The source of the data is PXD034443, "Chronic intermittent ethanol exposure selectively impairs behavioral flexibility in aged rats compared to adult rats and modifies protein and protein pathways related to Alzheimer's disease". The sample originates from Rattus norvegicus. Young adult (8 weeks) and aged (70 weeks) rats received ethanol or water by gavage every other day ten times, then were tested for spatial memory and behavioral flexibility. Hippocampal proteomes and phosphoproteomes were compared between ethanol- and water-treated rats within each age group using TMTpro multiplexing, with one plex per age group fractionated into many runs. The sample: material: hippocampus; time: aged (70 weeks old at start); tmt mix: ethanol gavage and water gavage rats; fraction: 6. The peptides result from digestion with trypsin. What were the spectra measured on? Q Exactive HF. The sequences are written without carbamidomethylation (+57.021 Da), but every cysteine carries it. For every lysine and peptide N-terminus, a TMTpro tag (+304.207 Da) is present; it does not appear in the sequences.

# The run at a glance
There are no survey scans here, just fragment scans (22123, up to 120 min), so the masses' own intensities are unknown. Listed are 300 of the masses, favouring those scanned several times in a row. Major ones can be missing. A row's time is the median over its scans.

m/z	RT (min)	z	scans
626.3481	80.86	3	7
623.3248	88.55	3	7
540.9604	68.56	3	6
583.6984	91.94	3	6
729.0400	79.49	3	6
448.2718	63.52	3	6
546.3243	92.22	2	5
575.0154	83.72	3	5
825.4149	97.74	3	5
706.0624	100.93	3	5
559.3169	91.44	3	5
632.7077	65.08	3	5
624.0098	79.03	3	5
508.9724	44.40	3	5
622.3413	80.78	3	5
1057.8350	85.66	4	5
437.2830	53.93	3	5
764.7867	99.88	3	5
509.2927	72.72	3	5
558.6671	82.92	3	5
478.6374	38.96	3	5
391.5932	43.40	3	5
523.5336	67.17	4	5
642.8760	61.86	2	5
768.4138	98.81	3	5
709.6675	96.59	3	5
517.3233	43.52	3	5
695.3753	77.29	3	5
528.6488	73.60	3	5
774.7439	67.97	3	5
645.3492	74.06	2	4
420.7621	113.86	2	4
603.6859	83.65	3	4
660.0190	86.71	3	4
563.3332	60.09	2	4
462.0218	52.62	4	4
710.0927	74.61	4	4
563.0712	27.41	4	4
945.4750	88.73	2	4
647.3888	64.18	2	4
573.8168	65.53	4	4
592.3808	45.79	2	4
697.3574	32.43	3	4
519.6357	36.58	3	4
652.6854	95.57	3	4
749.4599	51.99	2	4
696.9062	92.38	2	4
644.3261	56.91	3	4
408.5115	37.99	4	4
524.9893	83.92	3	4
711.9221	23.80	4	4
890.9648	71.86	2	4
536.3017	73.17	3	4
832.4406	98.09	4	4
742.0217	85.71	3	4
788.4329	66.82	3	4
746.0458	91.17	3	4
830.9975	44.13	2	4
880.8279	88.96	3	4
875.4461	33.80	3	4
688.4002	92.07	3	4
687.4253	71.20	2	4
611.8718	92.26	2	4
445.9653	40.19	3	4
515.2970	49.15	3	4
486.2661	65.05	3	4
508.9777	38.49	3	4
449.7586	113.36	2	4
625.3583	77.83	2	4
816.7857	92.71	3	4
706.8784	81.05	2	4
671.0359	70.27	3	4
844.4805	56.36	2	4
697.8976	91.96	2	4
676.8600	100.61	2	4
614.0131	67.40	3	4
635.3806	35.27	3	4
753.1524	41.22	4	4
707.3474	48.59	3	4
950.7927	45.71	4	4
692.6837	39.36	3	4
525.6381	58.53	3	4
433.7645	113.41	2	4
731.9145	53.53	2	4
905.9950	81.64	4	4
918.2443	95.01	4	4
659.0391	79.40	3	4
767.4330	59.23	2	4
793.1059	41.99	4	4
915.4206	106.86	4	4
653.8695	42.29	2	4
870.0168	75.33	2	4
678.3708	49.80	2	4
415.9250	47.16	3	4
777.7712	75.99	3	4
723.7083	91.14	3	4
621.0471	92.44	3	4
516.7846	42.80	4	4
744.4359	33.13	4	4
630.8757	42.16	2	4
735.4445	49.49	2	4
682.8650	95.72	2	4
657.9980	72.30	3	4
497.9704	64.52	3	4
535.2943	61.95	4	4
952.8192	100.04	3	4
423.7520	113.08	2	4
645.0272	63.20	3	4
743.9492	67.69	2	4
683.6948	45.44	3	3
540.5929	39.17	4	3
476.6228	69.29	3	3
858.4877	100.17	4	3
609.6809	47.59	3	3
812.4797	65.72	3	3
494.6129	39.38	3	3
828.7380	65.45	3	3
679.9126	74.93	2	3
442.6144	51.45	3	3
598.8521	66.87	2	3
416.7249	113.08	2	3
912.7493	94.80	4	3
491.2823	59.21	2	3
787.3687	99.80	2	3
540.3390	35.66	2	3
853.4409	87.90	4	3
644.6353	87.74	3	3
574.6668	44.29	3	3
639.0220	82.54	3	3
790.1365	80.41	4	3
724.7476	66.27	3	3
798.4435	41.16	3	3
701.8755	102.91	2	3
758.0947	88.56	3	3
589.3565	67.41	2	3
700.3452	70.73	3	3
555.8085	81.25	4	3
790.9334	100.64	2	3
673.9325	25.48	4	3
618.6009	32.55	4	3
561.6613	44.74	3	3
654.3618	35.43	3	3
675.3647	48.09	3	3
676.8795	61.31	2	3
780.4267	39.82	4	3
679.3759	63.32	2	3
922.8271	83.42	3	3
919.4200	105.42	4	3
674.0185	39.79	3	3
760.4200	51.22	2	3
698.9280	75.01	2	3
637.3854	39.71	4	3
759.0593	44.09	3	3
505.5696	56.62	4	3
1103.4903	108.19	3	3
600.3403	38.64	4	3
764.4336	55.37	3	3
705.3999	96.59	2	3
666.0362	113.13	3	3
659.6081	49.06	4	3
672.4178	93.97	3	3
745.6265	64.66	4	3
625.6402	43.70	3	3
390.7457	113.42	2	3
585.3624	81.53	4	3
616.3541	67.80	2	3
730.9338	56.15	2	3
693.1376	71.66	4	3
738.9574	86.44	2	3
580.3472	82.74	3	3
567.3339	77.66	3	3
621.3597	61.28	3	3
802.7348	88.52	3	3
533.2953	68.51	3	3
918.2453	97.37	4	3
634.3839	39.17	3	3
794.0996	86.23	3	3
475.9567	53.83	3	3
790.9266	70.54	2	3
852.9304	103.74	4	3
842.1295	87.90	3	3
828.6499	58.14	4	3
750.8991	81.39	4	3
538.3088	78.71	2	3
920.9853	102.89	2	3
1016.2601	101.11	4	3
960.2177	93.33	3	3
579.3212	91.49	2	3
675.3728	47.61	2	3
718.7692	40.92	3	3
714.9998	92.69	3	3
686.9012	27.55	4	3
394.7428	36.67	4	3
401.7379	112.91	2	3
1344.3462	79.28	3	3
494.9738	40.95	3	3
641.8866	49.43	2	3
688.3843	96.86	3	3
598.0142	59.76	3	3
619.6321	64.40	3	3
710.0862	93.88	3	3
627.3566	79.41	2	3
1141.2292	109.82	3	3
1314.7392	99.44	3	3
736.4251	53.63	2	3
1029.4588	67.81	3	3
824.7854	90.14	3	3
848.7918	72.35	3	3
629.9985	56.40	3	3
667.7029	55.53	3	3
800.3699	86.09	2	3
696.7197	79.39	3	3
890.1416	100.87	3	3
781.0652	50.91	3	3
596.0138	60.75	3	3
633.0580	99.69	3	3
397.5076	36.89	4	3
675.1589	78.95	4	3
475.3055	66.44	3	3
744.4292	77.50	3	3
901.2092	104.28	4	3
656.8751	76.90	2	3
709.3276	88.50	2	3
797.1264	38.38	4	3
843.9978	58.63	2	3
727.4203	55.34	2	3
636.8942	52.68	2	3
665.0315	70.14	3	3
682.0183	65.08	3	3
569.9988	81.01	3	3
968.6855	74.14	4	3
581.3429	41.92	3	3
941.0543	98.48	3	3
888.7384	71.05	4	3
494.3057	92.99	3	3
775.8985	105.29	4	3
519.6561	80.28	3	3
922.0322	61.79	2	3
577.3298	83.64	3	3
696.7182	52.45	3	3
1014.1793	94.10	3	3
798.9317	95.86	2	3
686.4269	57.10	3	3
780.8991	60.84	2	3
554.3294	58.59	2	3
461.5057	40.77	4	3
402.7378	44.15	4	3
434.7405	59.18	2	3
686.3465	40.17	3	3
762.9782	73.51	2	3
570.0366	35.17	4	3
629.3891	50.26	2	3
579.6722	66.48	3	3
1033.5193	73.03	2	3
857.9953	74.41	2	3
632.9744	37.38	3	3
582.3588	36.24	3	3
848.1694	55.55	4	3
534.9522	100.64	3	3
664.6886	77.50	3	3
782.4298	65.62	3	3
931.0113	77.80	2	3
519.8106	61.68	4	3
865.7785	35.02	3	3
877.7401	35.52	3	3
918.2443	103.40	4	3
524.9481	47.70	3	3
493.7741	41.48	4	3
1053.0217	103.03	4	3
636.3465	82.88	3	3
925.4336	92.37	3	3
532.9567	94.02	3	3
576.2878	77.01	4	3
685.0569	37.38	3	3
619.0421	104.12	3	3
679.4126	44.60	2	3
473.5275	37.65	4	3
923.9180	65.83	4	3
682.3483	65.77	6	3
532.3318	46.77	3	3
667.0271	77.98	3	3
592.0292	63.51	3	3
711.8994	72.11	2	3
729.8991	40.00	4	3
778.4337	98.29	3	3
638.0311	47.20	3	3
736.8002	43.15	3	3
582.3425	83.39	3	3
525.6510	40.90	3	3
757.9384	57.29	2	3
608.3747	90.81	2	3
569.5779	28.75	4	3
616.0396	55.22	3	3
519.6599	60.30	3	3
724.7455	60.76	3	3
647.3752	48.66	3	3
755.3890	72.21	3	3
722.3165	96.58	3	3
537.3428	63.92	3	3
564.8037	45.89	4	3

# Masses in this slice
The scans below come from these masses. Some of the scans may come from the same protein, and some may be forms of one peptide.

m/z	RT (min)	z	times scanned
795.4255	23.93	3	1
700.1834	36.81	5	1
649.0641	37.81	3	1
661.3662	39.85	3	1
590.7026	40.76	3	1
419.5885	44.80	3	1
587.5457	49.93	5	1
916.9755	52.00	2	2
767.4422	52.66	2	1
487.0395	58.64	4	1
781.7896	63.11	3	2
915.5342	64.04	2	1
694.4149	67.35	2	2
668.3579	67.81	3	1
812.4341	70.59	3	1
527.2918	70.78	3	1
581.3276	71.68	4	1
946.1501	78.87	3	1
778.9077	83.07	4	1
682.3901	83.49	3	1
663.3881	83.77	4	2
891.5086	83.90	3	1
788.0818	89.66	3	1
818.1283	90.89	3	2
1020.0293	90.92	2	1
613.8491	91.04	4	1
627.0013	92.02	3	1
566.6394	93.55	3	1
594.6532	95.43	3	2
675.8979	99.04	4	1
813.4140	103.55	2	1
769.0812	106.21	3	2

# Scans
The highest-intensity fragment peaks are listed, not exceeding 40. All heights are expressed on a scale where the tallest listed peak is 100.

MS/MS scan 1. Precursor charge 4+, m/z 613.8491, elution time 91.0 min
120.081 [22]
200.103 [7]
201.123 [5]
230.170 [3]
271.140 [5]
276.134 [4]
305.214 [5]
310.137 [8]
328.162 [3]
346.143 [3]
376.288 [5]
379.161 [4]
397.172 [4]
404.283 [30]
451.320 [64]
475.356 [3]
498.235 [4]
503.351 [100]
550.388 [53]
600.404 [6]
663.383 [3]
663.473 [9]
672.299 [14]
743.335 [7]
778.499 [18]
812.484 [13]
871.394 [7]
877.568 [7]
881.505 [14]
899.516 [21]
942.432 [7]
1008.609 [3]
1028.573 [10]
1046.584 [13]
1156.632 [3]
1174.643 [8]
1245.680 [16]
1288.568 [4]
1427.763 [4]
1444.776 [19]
Top hit: VVPPDSFQAQAMVDIVK (0.99)
Protein: Metabotropic glutamate receptor 7 (Grm7, P35400)
Matched peaks:
y1: 451.320
y2: 550.388
y3: 663.473
y4: 778.499
y5: 877.568
y6: 1008.609
b1: 404.283
b2: 503.351
b3: 600.404
b5: 812.484
b6: 899.516
b7: 1046.584
b8: 1174.643
b9: 1245.680
b11: 1444.776
b6-H2O: 881.505
b7-H2O: 1028.573
b8-H2O: 1156.632
a1: 376.288
a2: 475.356
int(QA): 200.103
int(AQA): 271.140
int(FQ): 276.134
int(PPD): 310.137
int(QAQ): 328.162
int(MVD): 346.143
int(PPDS): 397.172
int(PPDSFQ): 672.299
imm(F): 120.081
whole tag: 305.214

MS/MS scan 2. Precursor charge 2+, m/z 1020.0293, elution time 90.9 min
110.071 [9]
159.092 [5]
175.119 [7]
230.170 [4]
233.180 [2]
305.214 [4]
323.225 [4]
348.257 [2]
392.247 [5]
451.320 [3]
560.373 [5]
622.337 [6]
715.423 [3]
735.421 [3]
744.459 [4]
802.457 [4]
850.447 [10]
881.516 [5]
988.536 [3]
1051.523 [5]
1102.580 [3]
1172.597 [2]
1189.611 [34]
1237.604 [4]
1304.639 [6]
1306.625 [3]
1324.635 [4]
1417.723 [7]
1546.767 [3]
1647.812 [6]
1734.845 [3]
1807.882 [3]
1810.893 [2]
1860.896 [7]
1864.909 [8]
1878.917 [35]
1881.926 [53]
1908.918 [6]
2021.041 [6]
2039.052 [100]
Top hit: STELDSNWSWLQLR (0.99)
Protein: ADP-ribosylation factor GTPase-activating protein 2 (Arfgap2, Q3MID3)
Matched peaks:
y1: 175.119
y5: 715.423
y6: 802.457
y7: 988.536
y8: 1102.580
y9: 1189.611
y10: 1304.639
y11: 1417.723
y12: 1546.767
y13: 1647.812
b1: 392.247
b3: 622.337
b4: 735.421
b5: 850.447
b7: 1051.523
b8: 1237.604
b9: 1324.635
b9-H2O: 1306.625
b12-NH3: 1734.845
parent: 2039.052
imm(W): 159.092
whole tag: 305.214

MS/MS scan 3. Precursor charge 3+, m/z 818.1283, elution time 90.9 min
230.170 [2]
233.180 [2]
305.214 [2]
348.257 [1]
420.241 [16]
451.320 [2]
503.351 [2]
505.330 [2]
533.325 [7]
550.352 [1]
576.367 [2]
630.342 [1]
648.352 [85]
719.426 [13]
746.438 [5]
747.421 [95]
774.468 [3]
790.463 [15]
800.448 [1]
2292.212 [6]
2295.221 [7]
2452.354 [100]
Top hit: VVPPDSFQAQAMVDIVK (0.60); else EVDVFVSMGYHKK selected as M+1 (0.15); else something unlisted (0.25)
The evidence is split between these peptides.
Protein: Metabotropic glutamate receptor 7 (Grm7, P35400), if the peptide is right
Matched peaks for the first candidate:
y1: 451.320
b2: 503.351
whole tag: 305.214

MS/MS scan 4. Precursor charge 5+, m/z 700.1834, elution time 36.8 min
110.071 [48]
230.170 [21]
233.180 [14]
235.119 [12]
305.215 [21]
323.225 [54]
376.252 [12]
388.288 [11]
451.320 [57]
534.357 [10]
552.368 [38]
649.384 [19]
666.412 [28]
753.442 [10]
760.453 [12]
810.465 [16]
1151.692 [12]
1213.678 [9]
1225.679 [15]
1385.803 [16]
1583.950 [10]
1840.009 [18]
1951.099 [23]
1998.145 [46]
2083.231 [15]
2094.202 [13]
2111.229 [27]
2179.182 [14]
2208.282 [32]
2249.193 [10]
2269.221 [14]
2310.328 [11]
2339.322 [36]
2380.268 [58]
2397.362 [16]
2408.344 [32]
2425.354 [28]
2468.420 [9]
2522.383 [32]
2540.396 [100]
Top hit: SDKKPDREEIPMSNM(ox)GSNTK (0.85); else SDKKPDREEIPM(ox)SNMGSNTK (0.10)
The peaks do not settle the modification site.
Protein: Catenin delta 1 (Ctnnd1, A0ABK0LIE1)
Matched peaks for the first candidate:
y1: 451.320
y2: 552.368
y3: 666.412
y4: 753.442
y5: 810.465
b6: 1583.950
b9: 1998.145
b10: 2111.229
b11: 2208.282
b12: 2339.322
b13²⁺: 1213.678
b14: 2540.396
y2-H2O: 534.357
y3-NH3: 649.384
b10-NH3: 2094.202
b13-H2O: 2408.344
b14-H2O: 2522.383
a10: 2083.231
whole tag: 305.215

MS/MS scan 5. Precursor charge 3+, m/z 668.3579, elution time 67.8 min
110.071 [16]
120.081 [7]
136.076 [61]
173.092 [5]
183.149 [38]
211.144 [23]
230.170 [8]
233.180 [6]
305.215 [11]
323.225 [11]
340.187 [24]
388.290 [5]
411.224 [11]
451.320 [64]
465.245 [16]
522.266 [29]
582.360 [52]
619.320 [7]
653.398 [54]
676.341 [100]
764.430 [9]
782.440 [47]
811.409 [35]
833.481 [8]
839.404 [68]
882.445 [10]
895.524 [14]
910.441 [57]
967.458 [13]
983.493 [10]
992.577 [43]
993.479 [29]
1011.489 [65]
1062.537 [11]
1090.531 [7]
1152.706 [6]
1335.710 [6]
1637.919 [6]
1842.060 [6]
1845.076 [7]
Top hit: CGPGYATPLEAMK (0.99)
Protein: Methanethiol oxidase (Selenbp1, Q8VIF7)
Matched peaks:
y1: 451.320
y2: 582.360
y3: 653.398
y4: 782.440
y5: 895.524
y6: 992.577
b1: 465.245
b2: 522.266
b3: 619.320
b4: 676.341
b5: 839.404
b6: 910.441
b7: 1011.489
y4-H2O: 764.430
b7-H2O: 993.479
b8-H2O: 1090.531
a5: 811.409
a6: 882.445
a7: 983.493
int(AT): 173.092
int(PL-CO): 183.149
int(PL): 211.144
int(PLE): 340.187
int(PLEA): 411.224
imm(Y): 136.076
whole tag: 305.215

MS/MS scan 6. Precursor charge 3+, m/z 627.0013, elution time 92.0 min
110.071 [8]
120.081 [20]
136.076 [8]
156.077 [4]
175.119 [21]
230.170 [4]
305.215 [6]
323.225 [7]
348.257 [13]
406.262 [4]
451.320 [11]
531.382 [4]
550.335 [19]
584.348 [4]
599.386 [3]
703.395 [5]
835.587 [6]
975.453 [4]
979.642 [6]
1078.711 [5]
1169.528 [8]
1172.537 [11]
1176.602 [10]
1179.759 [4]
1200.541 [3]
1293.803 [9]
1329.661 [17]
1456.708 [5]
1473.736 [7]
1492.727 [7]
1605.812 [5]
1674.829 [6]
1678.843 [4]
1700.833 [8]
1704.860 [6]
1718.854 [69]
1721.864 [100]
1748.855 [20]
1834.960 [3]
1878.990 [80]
Top hit: TPAEALASFDYIVR + a sodium ion in place of a proton (+21.982 Da) (site open) (0.40); else something unlisted (0.60)
Protein: Prostaglandin E synthase 2 (Ptges2, D4AE56), if the peptide is right
Matched peaks:
y1: 175.119
y4: 550.335
y10: 1176.602
y13: 1473.736
b1: 406.262
b4: 703.395
b10: 1329.661
b11: 1492.727
b12: 1605.812
y8-NH3: 975.453
y13-NH3: 1456.708
parent: 1878.990
imm(F): 120.081
imm(Y): 136.076
whole tag: 305.215

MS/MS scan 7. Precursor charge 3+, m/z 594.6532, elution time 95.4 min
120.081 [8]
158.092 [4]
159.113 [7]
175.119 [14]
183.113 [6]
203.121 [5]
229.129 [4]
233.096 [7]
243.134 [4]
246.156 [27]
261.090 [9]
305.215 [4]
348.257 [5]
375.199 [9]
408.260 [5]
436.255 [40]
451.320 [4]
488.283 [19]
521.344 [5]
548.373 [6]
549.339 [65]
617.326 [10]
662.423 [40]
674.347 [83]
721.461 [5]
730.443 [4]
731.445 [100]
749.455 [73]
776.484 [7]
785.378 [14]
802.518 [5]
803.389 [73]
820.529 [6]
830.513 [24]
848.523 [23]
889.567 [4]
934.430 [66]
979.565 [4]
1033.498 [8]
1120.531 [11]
Top hit: MLLSVMEGELEAR (0.99)
Protein: Cortactin-binding protein 2 (Cttnbp2, Q2IBD4)
Matched peaks:
y1: 175.119
y2: 246.156
y3: 375.199
y4: 488.283
y5: 617.326
y6: 674.347
y7: 803.389
y8: 934.430
y9: 1033.498
y10: 1120.531
b1: 436.255
b2: 549.339
b3: 662.423
b4: 749.455
b5: 848.523
b6: 979.565
y1-NH3: 158.092
y2-NH3: 229.129
y7-H2O: 785.378
b4-H2O: 731.445
b5-H2O: 830.513
a1: 408.260
a2: 521.344
a4: 721.461
a5: 820.529
int(ME-CO): 233.096
int(EL): 243.134
int(ME): 261.090
whole tag: 305.215

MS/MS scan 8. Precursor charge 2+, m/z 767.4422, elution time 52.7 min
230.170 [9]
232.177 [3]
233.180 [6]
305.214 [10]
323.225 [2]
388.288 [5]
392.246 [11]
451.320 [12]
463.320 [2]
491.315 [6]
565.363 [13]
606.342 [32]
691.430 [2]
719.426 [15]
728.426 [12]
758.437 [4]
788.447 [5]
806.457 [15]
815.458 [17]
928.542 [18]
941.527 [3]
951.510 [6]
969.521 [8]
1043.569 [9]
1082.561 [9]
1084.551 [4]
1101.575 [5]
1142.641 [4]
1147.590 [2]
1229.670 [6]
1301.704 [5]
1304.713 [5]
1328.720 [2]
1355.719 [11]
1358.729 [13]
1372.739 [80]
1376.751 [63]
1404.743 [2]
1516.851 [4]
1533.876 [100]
Top hit: SVDLSYNK (0.99)
Protein: Leucine-rich repeat transmembrane neuronal protein 1 (Lrrtm1, D4A6D8)
Matched peaks:
y1: 451.320
y2: 565.363
y3: 728.426
y4: 815.458
y5: 928.542
y6: 1043.569
y7: 1142.641
b1: 392.246
b2: 491.315
b3: 606.342
b4: 719.426
b5: 806.457
b6: 969.521
b5-H2O: 788.447
b6-H2O: 951.510
a2: 463.320
a4: 691.430
a6: 941.527
parent-H2O²⁺: 758.437
parent: 1533.876
whole tag: 305.214

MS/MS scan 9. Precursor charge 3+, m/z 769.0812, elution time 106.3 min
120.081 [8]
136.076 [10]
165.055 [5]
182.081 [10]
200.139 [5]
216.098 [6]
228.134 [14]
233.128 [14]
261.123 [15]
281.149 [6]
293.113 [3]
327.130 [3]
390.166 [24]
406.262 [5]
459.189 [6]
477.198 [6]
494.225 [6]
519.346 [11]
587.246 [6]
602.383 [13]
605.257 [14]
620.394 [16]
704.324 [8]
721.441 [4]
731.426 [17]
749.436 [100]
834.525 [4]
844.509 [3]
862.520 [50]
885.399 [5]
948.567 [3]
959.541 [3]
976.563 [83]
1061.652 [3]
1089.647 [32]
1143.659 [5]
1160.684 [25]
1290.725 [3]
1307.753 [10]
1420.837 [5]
Top hit: TLTEINIAFLPYESQVY (0.99)
Protein: Syntaxin-binding protein 1 (Stxbp1, P61765)
Matched peaks:
y1: 182.081
y2: 281.149
y7: 885.399
b1: 406.262
b2: 519.346
b3: 620.394
b4: 749.436
b5: 862.520
b6: 976.563
b7: 1089.647
b8: 1160.684
b9: 1307.753
b10: 1420.837
b3-H2O: 602.383
b4-H2O: 731.426
b5-H2O: 844.509
b6-NH3: 959.541
b8-NH3: 1143.659
b9-NH3: 1290.725
a4: 721.441
a5: 834.525
a6: 948.567
a7: 1061.652
int(IN-CO): 200.139
int(SQ): 216.098
int(IN): 228.134
int(PY-CO): 233.128
int(PY): 261.123
int(YE): 293.113
int(PYE): 390.166
int(PYES): 477.198
int(PYESQ): 605.257
int(PYESQV): 704.324
imm(F): 120.081
imm(Y): 136.076

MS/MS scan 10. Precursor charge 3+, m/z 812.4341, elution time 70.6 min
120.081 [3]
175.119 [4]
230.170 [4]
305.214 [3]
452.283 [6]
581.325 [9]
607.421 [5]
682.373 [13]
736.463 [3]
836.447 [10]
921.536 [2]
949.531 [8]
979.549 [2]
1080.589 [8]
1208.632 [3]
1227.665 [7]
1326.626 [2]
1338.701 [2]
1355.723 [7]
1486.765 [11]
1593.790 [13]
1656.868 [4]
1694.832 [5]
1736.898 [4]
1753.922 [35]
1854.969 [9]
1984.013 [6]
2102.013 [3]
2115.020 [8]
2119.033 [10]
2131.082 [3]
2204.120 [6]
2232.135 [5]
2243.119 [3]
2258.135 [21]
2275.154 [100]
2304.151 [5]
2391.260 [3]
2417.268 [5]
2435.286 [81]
Top hit: FETPGIMQFTNEEKR (0.99)
Protein: 2-oxoglutarate dehydrogenase complex component E1 (Ogdh, Q5XI78)
Matched peaks:
y1: 175.119
y2: 607.421
y3: 736.463
y5: 979.549
y7: 1227.665
y9: 1486.765
y11: 1656.868
y12: 1753.922
y13: 1854.969
y14: 1984.013
b1: 452.283
b2: 581.325
b3: 682.373
b5: 836.447
b6: 949.531
b8: 1208.632
y8-NH3: 1338.701
y12-NH3: 1736.898
a6: 921.536
parent: 2435.286
imm(F): 120.081
whole tag: 305.214

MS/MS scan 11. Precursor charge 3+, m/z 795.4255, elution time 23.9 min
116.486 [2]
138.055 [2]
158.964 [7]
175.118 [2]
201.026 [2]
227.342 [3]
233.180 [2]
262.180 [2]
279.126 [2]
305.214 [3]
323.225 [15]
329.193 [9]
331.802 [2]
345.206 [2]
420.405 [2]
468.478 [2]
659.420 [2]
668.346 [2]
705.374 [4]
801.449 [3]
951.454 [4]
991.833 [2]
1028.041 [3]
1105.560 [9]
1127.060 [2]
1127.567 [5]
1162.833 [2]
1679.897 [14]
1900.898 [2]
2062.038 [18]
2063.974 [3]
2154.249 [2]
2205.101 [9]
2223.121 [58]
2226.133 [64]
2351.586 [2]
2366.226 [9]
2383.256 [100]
Top hit: none found

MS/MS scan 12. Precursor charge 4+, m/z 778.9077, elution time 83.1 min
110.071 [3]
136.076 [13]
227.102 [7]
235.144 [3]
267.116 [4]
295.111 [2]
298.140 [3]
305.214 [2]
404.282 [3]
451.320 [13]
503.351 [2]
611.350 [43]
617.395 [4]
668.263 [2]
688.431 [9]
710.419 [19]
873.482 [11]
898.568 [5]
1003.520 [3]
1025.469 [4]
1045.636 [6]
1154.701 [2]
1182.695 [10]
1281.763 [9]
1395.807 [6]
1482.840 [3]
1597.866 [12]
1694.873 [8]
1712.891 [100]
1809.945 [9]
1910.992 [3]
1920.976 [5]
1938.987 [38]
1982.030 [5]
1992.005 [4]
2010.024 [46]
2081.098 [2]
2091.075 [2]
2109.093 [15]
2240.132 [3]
Top hit: VVNAPIFHVNSDDPEAVMYVCK (0.99)
Protein: 2-oxoglutarate dehydrogenase complex component E1 (Ogdh, Q5XI78)
Matched peaks:
y1: 451.320
y2: 611.350
y3: 710.419
y4: 873.482
b1: 404.282
b2: 503.351
b3: 617.395
b4: 688.431
b6: 898.568
b7: 1045.636
b8: 1182.695
b9: 1281.763
b10: 1395.807
b11: 1482.840
b12: 1597.866
b13: 1712.891
b14: 1809.945
b15: 1938.987
b16: 2010.024
b17: 2109.093
b18: 2240.132
b13-H2O: 1694.873
b15-H2O: 1920.976
b16-H2O: 1992.005
b17-H2O: 2091.075
a8: 1154.701
a15: 1910.992
a16: 1982.030
a17: 2081.098
int(PE): 227.102
int(MY-CO): 267.116
int(MY): 295.111
int(PEA): 298.140
imm(H): 110.071
imm(Y): 136.076
whole tag: 305.214

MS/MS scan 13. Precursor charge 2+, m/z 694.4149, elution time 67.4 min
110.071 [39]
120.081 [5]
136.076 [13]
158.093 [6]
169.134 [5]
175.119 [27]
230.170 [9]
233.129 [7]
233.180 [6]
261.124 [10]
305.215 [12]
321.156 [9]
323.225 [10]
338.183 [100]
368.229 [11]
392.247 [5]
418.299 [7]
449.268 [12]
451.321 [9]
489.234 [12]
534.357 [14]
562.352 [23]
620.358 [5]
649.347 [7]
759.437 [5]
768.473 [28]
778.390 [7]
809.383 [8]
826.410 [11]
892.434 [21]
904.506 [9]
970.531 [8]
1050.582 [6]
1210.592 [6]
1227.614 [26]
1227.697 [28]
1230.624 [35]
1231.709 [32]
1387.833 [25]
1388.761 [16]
Top hit: ISDLGGGVPLR (0.90)
Protein: Protein-serine/threonine kinase (Pdk3, A6IPZ9)
Matched peaks:
y1: 175.119
y8: 768.473
y10: 970.531
b1: 418.299
b3: 620.358
b7: 904.506
y1-NH3: 158.093
y3-NH3: 368.229
parent: 1387.833
whole tag: 305.215

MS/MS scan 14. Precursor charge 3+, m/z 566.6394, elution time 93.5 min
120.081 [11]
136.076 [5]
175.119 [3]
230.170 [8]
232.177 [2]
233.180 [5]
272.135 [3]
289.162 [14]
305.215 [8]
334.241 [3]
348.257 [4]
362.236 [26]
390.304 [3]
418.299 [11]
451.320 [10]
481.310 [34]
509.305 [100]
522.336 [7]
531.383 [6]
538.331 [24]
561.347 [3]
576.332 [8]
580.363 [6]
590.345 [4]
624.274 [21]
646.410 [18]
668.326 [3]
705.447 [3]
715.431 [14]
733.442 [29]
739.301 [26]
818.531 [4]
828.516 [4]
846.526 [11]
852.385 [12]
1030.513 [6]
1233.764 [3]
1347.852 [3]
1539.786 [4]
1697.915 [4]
Top hit: ILDSLLDGYDNR (0.99)
Protein: Gamma-aminobutyric acid receptor subunit alpha-4 (Gabra4, P28471)
Matched peaks:
y1: 175.119
y2: 289.162
y5: 624.274
y6: 739.301
y7: 852.385
b1: 418.299
b2: 531.383
b3: 646.410
b4: 733.442
b5: 846.526
y2-NH3: 272.135
b4-H2O: 715.431
b5-H2O: 828.516
a1: 390.304
a4: 705.447
a5: 818.531
imm(Y): 136.076
whole tag: 305.215

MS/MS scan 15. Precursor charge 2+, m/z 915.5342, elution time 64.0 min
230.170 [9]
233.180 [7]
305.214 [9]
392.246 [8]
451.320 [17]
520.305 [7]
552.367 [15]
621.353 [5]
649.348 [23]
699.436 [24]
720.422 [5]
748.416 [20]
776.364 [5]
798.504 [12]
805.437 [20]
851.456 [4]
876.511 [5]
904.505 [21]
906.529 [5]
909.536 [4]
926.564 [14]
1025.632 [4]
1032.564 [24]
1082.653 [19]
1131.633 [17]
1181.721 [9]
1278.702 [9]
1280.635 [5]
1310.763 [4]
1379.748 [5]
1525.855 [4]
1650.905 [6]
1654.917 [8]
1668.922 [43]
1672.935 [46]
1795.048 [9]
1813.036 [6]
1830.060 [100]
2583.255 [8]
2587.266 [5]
Top hit: SQEVGVQVFTK (0.99)
Protein: Transforming growth factor, beta receptor associated protein 1 (Tgfbrap1, A0A0G2JV19)
Matched peaks:
y1: 451.320
y2: 552.367
y3: 699.436
y4: 798.504
y5: 926.564
y6: 1025.632
y7: 1082.653
y8: 1181.721
y9: 1310.763
b1: 392.246
b2: 520.305
b3: 649.348
b4: 748.416
b5: 805.437
b6: 904.505
b7: 1032.564
b8: 1131.633
b9: 1278.702
b10: 1379.748
y5-NH3: 909.536
a3: 621.353
a4: 720.422
a6: 876.511
parent-H2O²⁺: 906.529
parent: 1830.060
whole tag: 305.214

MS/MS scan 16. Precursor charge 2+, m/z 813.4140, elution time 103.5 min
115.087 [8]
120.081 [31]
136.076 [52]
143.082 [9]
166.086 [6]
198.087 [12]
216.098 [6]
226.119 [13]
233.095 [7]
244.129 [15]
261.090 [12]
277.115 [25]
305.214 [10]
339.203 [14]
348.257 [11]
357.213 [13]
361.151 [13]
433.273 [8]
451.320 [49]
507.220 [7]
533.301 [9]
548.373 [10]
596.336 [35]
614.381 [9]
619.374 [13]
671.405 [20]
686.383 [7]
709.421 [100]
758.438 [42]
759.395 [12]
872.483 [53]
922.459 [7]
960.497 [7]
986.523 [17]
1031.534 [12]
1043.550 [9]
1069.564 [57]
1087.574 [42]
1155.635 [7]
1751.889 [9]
Top hit: GAYIYNTLMEF (0.99)
Protein: Threonine--tRNA ligase 1, cytoplasmic (Tars1, Q5XHY5)
Matched peaks:
y1: 166.086
b2: 433.273
b3: 596.336
b4: 709.421
b5: 872.483
b6: 986.523
b7: 1087.574
y2-H2O: 277.115
b7-H2O: 1069.564
int(NT-H2O): 198.087
int(NT): 216.098
int(ME-CO): 233.095
int(ME): 261.090
imm(F): 120.081
imm(Y): 136.076
whole tag: 305.214

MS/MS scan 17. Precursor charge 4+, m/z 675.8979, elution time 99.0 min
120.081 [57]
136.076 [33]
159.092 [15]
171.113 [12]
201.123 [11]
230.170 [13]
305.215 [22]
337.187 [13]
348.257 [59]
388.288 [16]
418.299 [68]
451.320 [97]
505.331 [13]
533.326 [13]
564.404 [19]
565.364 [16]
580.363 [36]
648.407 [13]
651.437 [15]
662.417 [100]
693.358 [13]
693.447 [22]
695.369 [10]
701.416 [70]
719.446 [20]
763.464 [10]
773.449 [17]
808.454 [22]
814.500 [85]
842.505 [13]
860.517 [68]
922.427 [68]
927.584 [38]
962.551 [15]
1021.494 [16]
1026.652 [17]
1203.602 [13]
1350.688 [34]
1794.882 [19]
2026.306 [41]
Top hit: IPEGILVDSDGLITIPTPNK (0.99)
Protein: Elongation factor-like GTPase 1 (Efl1, A6JCK4)
Matched peaks:
y1: 451.320
y2: 565.364
y3: 662.417
y4: 763.464
y5: 860.517
b1: 418.299
b4: 701.416
b5: 814.500
b6: 927.584
b7: 1026.652
y5-H2O: 842.505
int(GI): 171.113
whole tag: 305.215

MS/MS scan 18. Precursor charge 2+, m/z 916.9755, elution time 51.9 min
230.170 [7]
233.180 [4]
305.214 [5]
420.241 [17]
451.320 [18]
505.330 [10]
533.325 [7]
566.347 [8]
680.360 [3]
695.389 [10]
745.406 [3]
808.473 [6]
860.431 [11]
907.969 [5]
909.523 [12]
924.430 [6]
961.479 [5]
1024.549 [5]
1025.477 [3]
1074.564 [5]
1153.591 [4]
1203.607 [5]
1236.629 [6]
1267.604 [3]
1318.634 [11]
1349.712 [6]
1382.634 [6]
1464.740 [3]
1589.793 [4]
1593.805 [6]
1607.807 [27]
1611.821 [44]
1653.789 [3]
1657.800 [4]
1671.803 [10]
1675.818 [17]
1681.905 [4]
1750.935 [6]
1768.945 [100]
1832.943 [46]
Top hit: DIM(ox)EDTIEDK (0.99)
Protein: Syntaxin-binding protein 1 (Stxbp1, P61765)
Matched peaks:
y1: 451.320
y2: 566.347
y3: 695.389
y4: 808.473
y5: 909.523
y6: 1024.549
y7: 1153.591
b1: 420.241
b2: 533.325
b3: 680.360
b5: 924.430
b6: 1025.477
b8: 1267.604
b9: 1382.634
y8-CH4SO: 1236.629
y9-CH4SO: 1349.712
b4-CH4SO: 745.406
b5-CH4SO: 860.431
b6-CH4SO: 961.479
b7-CH4SO: 1074.564
b8-CH4SO: 1203.607
b9-CH4SO: 1318.634
a2: 505.330
parent-H2O²⁺: 907.969
parent: 1832.943
whole tag: 305.214

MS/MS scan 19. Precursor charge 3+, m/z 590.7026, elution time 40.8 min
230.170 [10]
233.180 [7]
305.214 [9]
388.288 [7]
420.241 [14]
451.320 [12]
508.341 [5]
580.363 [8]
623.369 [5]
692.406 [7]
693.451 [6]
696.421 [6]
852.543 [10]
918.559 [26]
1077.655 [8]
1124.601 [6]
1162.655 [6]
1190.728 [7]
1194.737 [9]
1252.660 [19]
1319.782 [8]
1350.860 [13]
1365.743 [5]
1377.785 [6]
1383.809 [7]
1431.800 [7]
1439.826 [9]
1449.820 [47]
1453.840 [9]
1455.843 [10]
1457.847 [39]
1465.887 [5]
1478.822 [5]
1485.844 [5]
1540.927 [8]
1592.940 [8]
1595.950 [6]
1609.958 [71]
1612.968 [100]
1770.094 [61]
Top hit: DKPQLEK (0.98)
Protein: Beta-hexosaminidase subunit beta (Hexb, Q6AXR4)
Matched peaks:
y1: 451.320
y2: 580.363
y3: 693.451
y5: 918.559
y6: 1350.860
b1: 420.241
b2: 852.543
b4: 1077.655
b6: 1319.782
parent: 1770.094
whole tag: 305.214

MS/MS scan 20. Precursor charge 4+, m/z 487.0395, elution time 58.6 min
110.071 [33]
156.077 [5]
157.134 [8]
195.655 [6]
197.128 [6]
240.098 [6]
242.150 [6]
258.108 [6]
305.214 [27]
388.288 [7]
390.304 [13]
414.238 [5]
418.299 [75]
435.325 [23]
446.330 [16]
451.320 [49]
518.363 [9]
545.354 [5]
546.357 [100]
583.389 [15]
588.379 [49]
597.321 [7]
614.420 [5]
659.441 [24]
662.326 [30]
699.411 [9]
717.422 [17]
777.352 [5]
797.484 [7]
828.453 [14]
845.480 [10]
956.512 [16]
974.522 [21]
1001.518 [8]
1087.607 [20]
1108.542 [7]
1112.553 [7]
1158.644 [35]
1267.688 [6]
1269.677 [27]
Top hit: LQLQALEQEHK (0.99)
Protein: Cortactin-binding protein 2 (Cttnbp2, Q2IBD4)
Matched peaks:
y1: 451.320
y2: 588.379
y3: 717.422
y4: 845.480
y5: 974.522
y6: 1087.607
y7: 1158.644
b1: 418.299
b2: 546.357
b3: 659.441
y3-H2O: 699.411
y4-NH3: 828.453
y4-H2O²⁺: 414.238
y5-H2O: 956.512
y8-NH3: 1269.677
a1: 390.304
a2: 518.363
int(EQ-H2O): 240.098
int(QL): 242.150
int(EQ): 258.108
imm(H): 110.071
whole tag: 305.214

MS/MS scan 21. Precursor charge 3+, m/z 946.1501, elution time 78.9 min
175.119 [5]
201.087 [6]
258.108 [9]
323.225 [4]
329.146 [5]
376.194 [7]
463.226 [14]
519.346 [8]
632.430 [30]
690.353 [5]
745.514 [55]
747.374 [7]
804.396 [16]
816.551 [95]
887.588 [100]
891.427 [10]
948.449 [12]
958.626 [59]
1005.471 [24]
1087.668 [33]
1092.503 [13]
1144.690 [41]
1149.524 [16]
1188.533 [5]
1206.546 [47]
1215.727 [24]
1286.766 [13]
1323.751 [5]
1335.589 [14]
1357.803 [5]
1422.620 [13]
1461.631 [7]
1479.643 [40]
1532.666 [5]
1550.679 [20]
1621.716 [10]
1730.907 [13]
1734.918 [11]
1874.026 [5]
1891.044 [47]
Top hit: TLLLAAAEGAAAGSEGGSGGSGGGGISGGSR (0.99)
Protein: Proline rich 36 (Prr36, D3ZUH5)
Matched peaks:
y1: 175.119
y4: 376.194
y5: 463.226
y8: 690.353
y9: 747.374
y10: 804.396
y11: 891.427
y12: 948.449
y13: 1005.471
y14: 1092.503
y15: 1149.524
y16: 1206.546
y17: 1335.589
y18: 1422.620
y19: 1479.643
y20: 1550.679
y21: 1621.716
b2: 519.346
b3: 632.430
b4: 745.514
b5: 816.551
b6: 887.588
b7: 958.626
b8: 1087.668
b9: 1144.690
b10: 1215.727
b11: 1286.766
b12: 1357.803
y16-H2O: 1188.533
y19-H2O: 1461.631
y20-H2O: 1532.666
int(AE): 201.087
int(AEG): 258.108
int(AAEG): 329.146

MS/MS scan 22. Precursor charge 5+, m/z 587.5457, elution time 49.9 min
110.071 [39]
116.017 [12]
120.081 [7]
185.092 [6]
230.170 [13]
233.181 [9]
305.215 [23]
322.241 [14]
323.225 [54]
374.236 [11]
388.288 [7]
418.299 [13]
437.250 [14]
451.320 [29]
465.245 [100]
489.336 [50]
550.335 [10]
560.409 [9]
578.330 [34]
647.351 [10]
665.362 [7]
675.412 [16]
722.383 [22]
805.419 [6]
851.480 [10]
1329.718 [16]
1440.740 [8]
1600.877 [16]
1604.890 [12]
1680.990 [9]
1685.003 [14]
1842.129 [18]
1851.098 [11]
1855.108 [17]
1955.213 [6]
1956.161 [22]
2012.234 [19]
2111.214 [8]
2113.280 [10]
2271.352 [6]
Top hit: no peptide assigned

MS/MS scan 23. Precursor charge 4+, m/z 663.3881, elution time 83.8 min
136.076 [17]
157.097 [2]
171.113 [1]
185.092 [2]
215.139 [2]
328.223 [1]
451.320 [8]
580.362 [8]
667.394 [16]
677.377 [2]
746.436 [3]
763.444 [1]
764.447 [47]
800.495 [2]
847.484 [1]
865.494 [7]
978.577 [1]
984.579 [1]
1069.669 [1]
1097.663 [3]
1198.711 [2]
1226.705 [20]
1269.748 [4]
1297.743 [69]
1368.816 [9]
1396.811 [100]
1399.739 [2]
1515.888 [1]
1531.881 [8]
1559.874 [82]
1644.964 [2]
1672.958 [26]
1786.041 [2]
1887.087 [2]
Top hit: REPLPSLEAVYLITPSEK (0.99)
Protein: Syntaxin-binding protein 1 (Stxbp1, P61765)
Matched peaks:
y1: 451.320
y2: 580.362
y3: 667.394
y4: 764.447
y5: 865.494
y6: 978.577
b4: 800.495
b6: 984.579
b7: 1097.663
b8: 1226.705
b9: 1297.743
b10: 1396.811
b11: 1559.874
b12: 1672.958
b13: 1786.041
b14: 1887.087
y4-H2O: 746.436
y5-H2O: 847.484
a7: 1069.669
a8: 1198.711
a9: 1269.748
a10: 1368.816
a11: 1531.881
a12: 1644.964
int(PS-CO): 157.097
int(AV): 171.113
int(PS): 185.092
int(IT): 215.139
int(LIT): 328.223
imm(Y): 136.076

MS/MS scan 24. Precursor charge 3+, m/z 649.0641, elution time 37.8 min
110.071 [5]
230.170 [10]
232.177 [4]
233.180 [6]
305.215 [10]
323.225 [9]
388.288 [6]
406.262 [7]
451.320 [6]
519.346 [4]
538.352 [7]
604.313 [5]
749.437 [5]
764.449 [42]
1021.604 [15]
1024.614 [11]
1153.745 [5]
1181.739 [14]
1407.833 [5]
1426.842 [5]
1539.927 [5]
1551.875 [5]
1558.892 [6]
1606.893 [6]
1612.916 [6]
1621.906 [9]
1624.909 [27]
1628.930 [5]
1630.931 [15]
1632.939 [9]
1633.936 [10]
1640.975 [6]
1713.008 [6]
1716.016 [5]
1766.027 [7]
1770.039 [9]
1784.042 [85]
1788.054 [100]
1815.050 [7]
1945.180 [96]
Top hit: TIETKPESK (0.99)
Protein: E3 ubiquitin-protein ligase UBR5 (Ubr5, Q62671)
Matched peaks:
y1: 451.320
y2: 538.352
y4: 764.449
y7: 1426.842
y8: 1539.927
b1: 406.262
b2: 519.346
b4: 749.437
b5: 1181.739
b7: 1407.833
a5: 1153.745
parent: 1945.180
whole tag: 305.215

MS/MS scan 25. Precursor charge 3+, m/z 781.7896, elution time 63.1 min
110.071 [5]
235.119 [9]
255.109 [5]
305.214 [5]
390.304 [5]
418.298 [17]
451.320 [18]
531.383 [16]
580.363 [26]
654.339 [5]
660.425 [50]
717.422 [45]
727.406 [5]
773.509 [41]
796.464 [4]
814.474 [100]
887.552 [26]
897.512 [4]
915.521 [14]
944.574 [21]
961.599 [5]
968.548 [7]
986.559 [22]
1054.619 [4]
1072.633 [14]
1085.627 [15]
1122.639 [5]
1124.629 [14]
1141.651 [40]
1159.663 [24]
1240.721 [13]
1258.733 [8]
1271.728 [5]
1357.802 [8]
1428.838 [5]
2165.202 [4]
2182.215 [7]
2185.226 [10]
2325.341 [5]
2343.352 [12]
Top hit: IIEINGQSVVATPHEK (0.99)
Protein: Amyloid-beta A4 precursor protein-binding family A member 1 (Apba1, O35430)
Matched peaks:
y1: 451.320
y2: 580.363
y3: 717.422
y4: 814.474
y5: 915.521
y6: 986.559
y7: 1085.627
y9: 1271.728
b1: 418.298
b2: 531.383
b3: 660.425
b4: 773.509
b5: 887.552
b6: 944.574
b7: 1072.633
b8: 1159.663
b9: 1258.733
b10: 1357.802
b11: 1428.838
y4-H2O: 796.464
y5-H2O: 897.512
y6-H2O: 968.548
b7-H2O: 1054.619
b8-H2O: 1141.651
b9-H2O: 1240.721
a1: 390.304
parent: 2343.352
int(PH): 235.119
imm(H): 110.071
whole tag: 305.214

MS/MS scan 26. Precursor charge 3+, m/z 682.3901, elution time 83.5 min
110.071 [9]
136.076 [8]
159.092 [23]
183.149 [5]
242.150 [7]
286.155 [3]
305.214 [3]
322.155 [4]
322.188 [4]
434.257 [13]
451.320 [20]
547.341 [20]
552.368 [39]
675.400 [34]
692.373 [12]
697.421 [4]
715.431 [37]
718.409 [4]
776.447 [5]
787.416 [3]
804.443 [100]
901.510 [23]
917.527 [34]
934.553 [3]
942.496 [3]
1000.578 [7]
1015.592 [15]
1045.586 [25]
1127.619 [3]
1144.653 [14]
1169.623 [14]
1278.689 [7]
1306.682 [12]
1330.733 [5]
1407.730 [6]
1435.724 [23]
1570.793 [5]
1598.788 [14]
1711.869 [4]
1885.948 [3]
Top hit: EIQELQVWYTK (0.99)
Protein: Galactocerebrosidase (Galc, G3V6H1)
Matched peaks:
y1: 451.320
y2: 552.368
y3: 715.431
y4: 901.510
y5: 1000.578
b1: 434.257
b2: 547.341
b3: 675.400
b4: 804.443
b5: 917.527
b6: 1045.586
b7: 1144.653
b8: 1330.733
y3-H2O: 697.421
b4-NH3: 787.416
b7-NH3: 1127.619
a4: 776.447
int(IQ): 242.150
int(VW): 286.155
imm(Y): 136.076
imm(W): 159.092
whole tag: 305.214
Probable co-eluting peptide: IANDHSLNHEYLPILGLAEFR [z=4] - y2 322.188, y6 692.373, b4 718.409, b6 942.496, y9 1015.592, b8 1169.623, b9 1306.682, b10 1435.724, b11 1598.788, b12 1711.869

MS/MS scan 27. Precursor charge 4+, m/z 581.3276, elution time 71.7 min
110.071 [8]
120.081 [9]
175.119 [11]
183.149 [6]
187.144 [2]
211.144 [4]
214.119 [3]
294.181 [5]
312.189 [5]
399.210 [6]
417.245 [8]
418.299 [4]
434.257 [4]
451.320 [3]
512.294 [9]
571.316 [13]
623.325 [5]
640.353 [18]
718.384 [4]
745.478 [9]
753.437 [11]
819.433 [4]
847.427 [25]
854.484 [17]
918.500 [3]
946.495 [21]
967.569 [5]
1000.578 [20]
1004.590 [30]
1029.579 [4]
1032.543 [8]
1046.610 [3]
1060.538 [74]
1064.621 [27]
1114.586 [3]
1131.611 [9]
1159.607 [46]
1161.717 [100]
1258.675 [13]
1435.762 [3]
Top hit: EHFEVNVVPLTIQLSHR (0.99)
Protein: Ribosomal protein S6 kinase related (Bltp2, F1LSX1)
Matched peaks:
y1: 175.119
y3: 399.210
y4: 512.294
y5: 640.353
y6: 753.437
y7: 854.484
y8: 967.569
y9: 1064.621
b1: 434.257
b2: 571.316
b3: 718.384
b4: 847.427
b5: 946.495
b6: 1060.538
b7: 1159.607
b8: 1258.675
y5-NH3: 623.325
y9-H2O: 1046.610
a4: 819.433
a5: 918.500
a6: 1032.543
a7: 1131.611
int(PL-CO): 183.149
int(PL): 211.144
int(VN): 214.119
int(PLT-H2O): 294.181
int(PLT): 312.189
imm(H): 110.071
imm(F): 120.081

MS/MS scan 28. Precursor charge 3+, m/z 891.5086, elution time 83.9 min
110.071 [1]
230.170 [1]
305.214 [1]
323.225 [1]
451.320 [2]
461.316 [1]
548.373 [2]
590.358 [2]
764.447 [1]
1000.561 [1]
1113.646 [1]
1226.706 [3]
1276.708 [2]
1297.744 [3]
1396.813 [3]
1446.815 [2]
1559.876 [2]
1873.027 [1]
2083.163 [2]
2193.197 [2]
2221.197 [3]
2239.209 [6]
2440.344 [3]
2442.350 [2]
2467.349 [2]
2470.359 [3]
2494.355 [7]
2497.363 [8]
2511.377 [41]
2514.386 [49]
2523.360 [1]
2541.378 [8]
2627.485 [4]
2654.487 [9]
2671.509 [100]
Top hit: REPLPSLEAVYLITPSEK, carrying a sodium ion in place of a proton (+21.982 Da) at an undetermined site (0.40); else something unlisted (0.60)
Protein: Syntaxin-binding protein 1 (Stxbp1, P61765), if the peptide is right
Matched peaks:
y1: 451.320
y6: 1000.561
y7: 1113.646
y8: 1276.708
y10: 1446.815
y14: 1873.027
y16: 2083.163
b1: 461.316
b2: 590.358
b8: 1226.706
b9: 1297.744
b10: 1396.813
b11: 1559.876
whole tag: 305.214

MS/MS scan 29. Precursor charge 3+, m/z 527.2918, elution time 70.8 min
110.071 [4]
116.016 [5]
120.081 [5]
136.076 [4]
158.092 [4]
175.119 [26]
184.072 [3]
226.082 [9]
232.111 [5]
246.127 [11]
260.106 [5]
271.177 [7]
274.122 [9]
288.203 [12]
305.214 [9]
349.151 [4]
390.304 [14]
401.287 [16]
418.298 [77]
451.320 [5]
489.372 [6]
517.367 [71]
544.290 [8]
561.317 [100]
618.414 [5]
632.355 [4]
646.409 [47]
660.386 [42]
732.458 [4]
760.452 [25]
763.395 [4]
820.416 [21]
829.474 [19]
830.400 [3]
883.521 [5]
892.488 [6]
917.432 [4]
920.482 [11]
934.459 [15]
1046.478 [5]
Top hit: LVENCVCLLR (0.99)
Protein: Catenin delta 1 (Ctnnd1, A0ABK0LIE1)
Matched peaks:
y1: 175.119
y2: 288.203
y3: 401.287
y4: 561.317
y5: 660.386
y6: 820.416
y7: 934.459
b1: 418.298
b2: 517.367
b3: 646.409
b4: 760.452
b5: 920.482
y1-NH3: 158.092
y2-NH3: 271.177
y4-NH3: 544.290
y7-NH3: 917.432
y8-NH3: 1046.478
a1: 390.304
a2: 489.372
a3: 618.414
a4: 732.458
a5: 892.488
int(CV-CO): 232.111
int(CL-CO): 246.127
int(CV): 260.106
int(CL): 274.122
whole tag: 305.214

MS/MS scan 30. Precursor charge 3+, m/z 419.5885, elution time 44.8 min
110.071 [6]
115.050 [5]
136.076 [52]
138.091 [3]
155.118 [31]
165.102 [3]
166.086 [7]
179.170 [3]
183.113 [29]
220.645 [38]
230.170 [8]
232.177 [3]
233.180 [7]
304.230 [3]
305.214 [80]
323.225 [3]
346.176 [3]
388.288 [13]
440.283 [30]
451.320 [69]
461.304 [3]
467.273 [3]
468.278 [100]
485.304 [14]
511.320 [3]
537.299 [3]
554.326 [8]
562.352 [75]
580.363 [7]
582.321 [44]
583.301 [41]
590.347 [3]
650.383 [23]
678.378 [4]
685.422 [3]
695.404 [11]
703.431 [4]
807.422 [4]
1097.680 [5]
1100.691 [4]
Top hit: unassigned

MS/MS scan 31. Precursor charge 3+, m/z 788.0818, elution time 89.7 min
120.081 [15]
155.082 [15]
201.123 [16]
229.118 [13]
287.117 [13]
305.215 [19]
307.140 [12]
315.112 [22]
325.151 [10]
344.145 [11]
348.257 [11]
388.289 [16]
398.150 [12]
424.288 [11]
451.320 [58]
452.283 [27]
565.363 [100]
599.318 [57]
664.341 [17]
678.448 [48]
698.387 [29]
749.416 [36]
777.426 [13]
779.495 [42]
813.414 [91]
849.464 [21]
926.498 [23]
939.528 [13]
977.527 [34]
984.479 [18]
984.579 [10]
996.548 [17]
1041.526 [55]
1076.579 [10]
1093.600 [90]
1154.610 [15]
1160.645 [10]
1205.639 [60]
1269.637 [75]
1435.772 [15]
Top hit: FM(ox)VDIDLDPGCTLNK (0.99)
Protein: Threonine--tRNA ligase 1, cytoplasmic (Tars1, Q5XHY5)
Matched peaks:
y1: 451.320
y2: 565.363
y3: 678.448
y4: 779.495
y5: 939.528
y6: 996.548
y7: 1093.600
b1: 452.283
b2: 599.318
b3: 698.387
b4: 813.414
b5: 926.498
b6: 1041.526
b7: 1154.610
b8: 1269.637
y7-NH3: 1076.579
b4-CH4SO: 749.416
b6-CH4SO: 977.527
b8-CH4SO: 1205.639
a1: 424.288
int(PG): 155.082
int(DI-CO): 201.123
int(DI): 229.118
int(PGC): 315.112
int(DID): 344.145
imm(F): 120.081
whole tag: 305.215

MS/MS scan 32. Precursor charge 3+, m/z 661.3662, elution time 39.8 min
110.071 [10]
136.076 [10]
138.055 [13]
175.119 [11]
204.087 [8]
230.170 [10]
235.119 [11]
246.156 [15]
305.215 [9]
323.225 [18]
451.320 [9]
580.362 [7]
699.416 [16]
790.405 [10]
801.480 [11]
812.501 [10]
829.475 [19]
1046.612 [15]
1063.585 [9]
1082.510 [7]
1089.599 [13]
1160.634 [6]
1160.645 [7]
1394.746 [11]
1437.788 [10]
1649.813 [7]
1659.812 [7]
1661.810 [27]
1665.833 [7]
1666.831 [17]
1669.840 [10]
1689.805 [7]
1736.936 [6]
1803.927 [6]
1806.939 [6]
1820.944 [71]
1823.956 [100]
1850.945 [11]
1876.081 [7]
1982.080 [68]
Top hit: YKYETSGIGEAR (0.80); else something unlisted (0.20)
Protein: Syntaxin-binding protein 1 (Stxbp1, P61765), if the peptide is right
Matched peaks:
y1: 175.119
y2: 246.156
y8: 790.405
y10: 1082.510
b7: 1437.788
b10: 1736.936
b3-NH3: 1046.612
parent: 1982.080
imm(Y): 136.076
whole tag: 305.215

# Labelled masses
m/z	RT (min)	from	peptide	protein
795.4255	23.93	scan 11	unassigned	-
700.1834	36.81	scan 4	SDKKPDREEIPMSNM(ox)GSNTK (site uncertain)	Ctnnd1
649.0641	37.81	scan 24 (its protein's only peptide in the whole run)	TIETKPESK	Ubr5 (rests on one peptide)
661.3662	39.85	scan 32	YKYETSGIGEAR (uncertain)	Stxbp1, if the peptide is right
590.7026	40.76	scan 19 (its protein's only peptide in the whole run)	DKPQLEK	Hexb (rests on one peptide)
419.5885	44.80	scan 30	unassigned	-
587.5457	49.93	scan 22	unassigned	-
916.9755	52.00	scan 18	DIM(ox)EDTIEDK	Stxbp1
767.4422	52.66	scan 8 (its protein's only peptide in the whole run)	SVDLSYNK	Lrrtm1 (rests on one peptide)
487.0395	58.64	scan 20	LQLQALEQEHK	Cttnbp2
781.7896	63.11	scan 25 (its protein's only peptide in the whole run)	IIEINGQSVVATPHEK	Apba1 (rests on one peptide)
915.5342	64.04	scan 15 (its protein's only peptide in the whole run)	SQEVGVQVFTK	Tgfbrap1 (rests on one peptide)
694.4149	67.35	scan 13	ISDLGGGVPLR	Pdk3
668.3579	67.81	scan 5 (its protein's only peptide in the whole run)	CGPGYATPLEAMK	Selenbp1 (rests on one peptide)
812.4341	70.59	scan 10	FETPGIMQFTNEEKR	Ogdh
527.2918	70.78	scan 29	LVENCVCLLR	Ctnnd1
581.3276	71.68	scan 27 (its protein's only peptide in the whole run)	EHFEVNVVPLTIQLSHR	Bltp2 (rests on one peptide)
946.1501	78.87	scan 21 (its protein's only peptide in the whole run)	TLLLAAAEGAAAGSEGGSGGSGGGGISGGSR	Prr36 (rests on one peptide)
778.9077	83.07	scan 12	VVNAPIFHVNSDDPEAVMYVCK	Ogdh
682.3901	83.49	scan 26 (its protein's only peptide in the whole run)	EIQELQVWYTK	Galc (rests on one peptide)
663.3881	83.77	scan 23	REPLPSLEAVYLITPSEK	Stxbp1
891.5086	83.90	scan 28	REPLPSLEAVYLITPSEK, carrying a sodium ion in place of a proton (+21.982 Da) at an undetermined site (only a guess)	Stxbp1, if the peptide is right
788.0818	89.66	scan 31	FM(ox)VDIDLDPGCTLNK	Tars1
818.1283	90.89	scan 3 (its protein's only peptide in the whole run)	VVPPDSFQAQAMVDIVK (uncertain)	Grm7, if the peptide is right (rests on one peptide)
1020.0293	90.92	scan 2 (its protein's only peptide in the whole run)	STELDSNWSWLQLR	Arfgap2 (rests on one peptide)
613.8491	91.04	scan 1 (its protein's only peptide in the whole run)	VVPPDSFQAQAMVDIVK	Grm7 (rests on one peptide)
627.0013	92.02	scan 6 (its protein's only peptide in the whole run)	TPAEALASFDYIVR with a sodium ion in place of a proton (+21.982 Da) (unlocalised) (only a guess)	Ptges2, if the peptide is right (rests on one peptide)
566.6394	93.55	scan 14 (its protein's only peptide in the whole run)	ILDSLLDGYDNR	Gabra4 (rests on one peptide)
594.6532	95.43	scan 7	MLLSVMEGELEAR	Cttnbp2
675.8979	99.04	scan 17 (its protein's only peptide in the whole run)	IPEGILVDSDGLITIPTPNK	Efl1 (rests on one peptide)
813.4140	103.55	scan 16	GAYIYNTLMEF	Tars1
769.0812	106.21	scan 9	TLTEINIAFLPYESQVY	Stxbp1

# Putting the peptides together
- Scans 4 and 29: 2 peptides of Catenin delta 1 (Ctnnd1, A0ABK0LIE1). These scans cover residues 575-584 and 879-898 of its 967 residues.
- Scans 7 and 20: 2 peptides of Cortactin-binding protein 2 (Cttnbp2, Q2IBD4). These scans cover residues 43-55 and 143-153 of its 1649 residues.
- Scans 9, 18 and 23: 3 peptides of Syntaxin-binding protein 1 (Stxbp1, P61765). These scans cover residues 65-82, 129-145 and 484-493 of its 594 residues. Scans 28 and 32 may belong here too.
- Scans 10 and 12: 2 peptides of 2-oxoglutarate dehydrogenase complex component E1 (Ogdh, Q5XI78). These scans cover residues 238-252 and 467-488 of its 1023 residues.
- Scans 16 and 31: 2 peptides of Threonine--tRNA ligase 1, cytoplasmic (Tars1, Q5XHY5). These scans cover residues 321-331 and 618-632 of its 695 residues.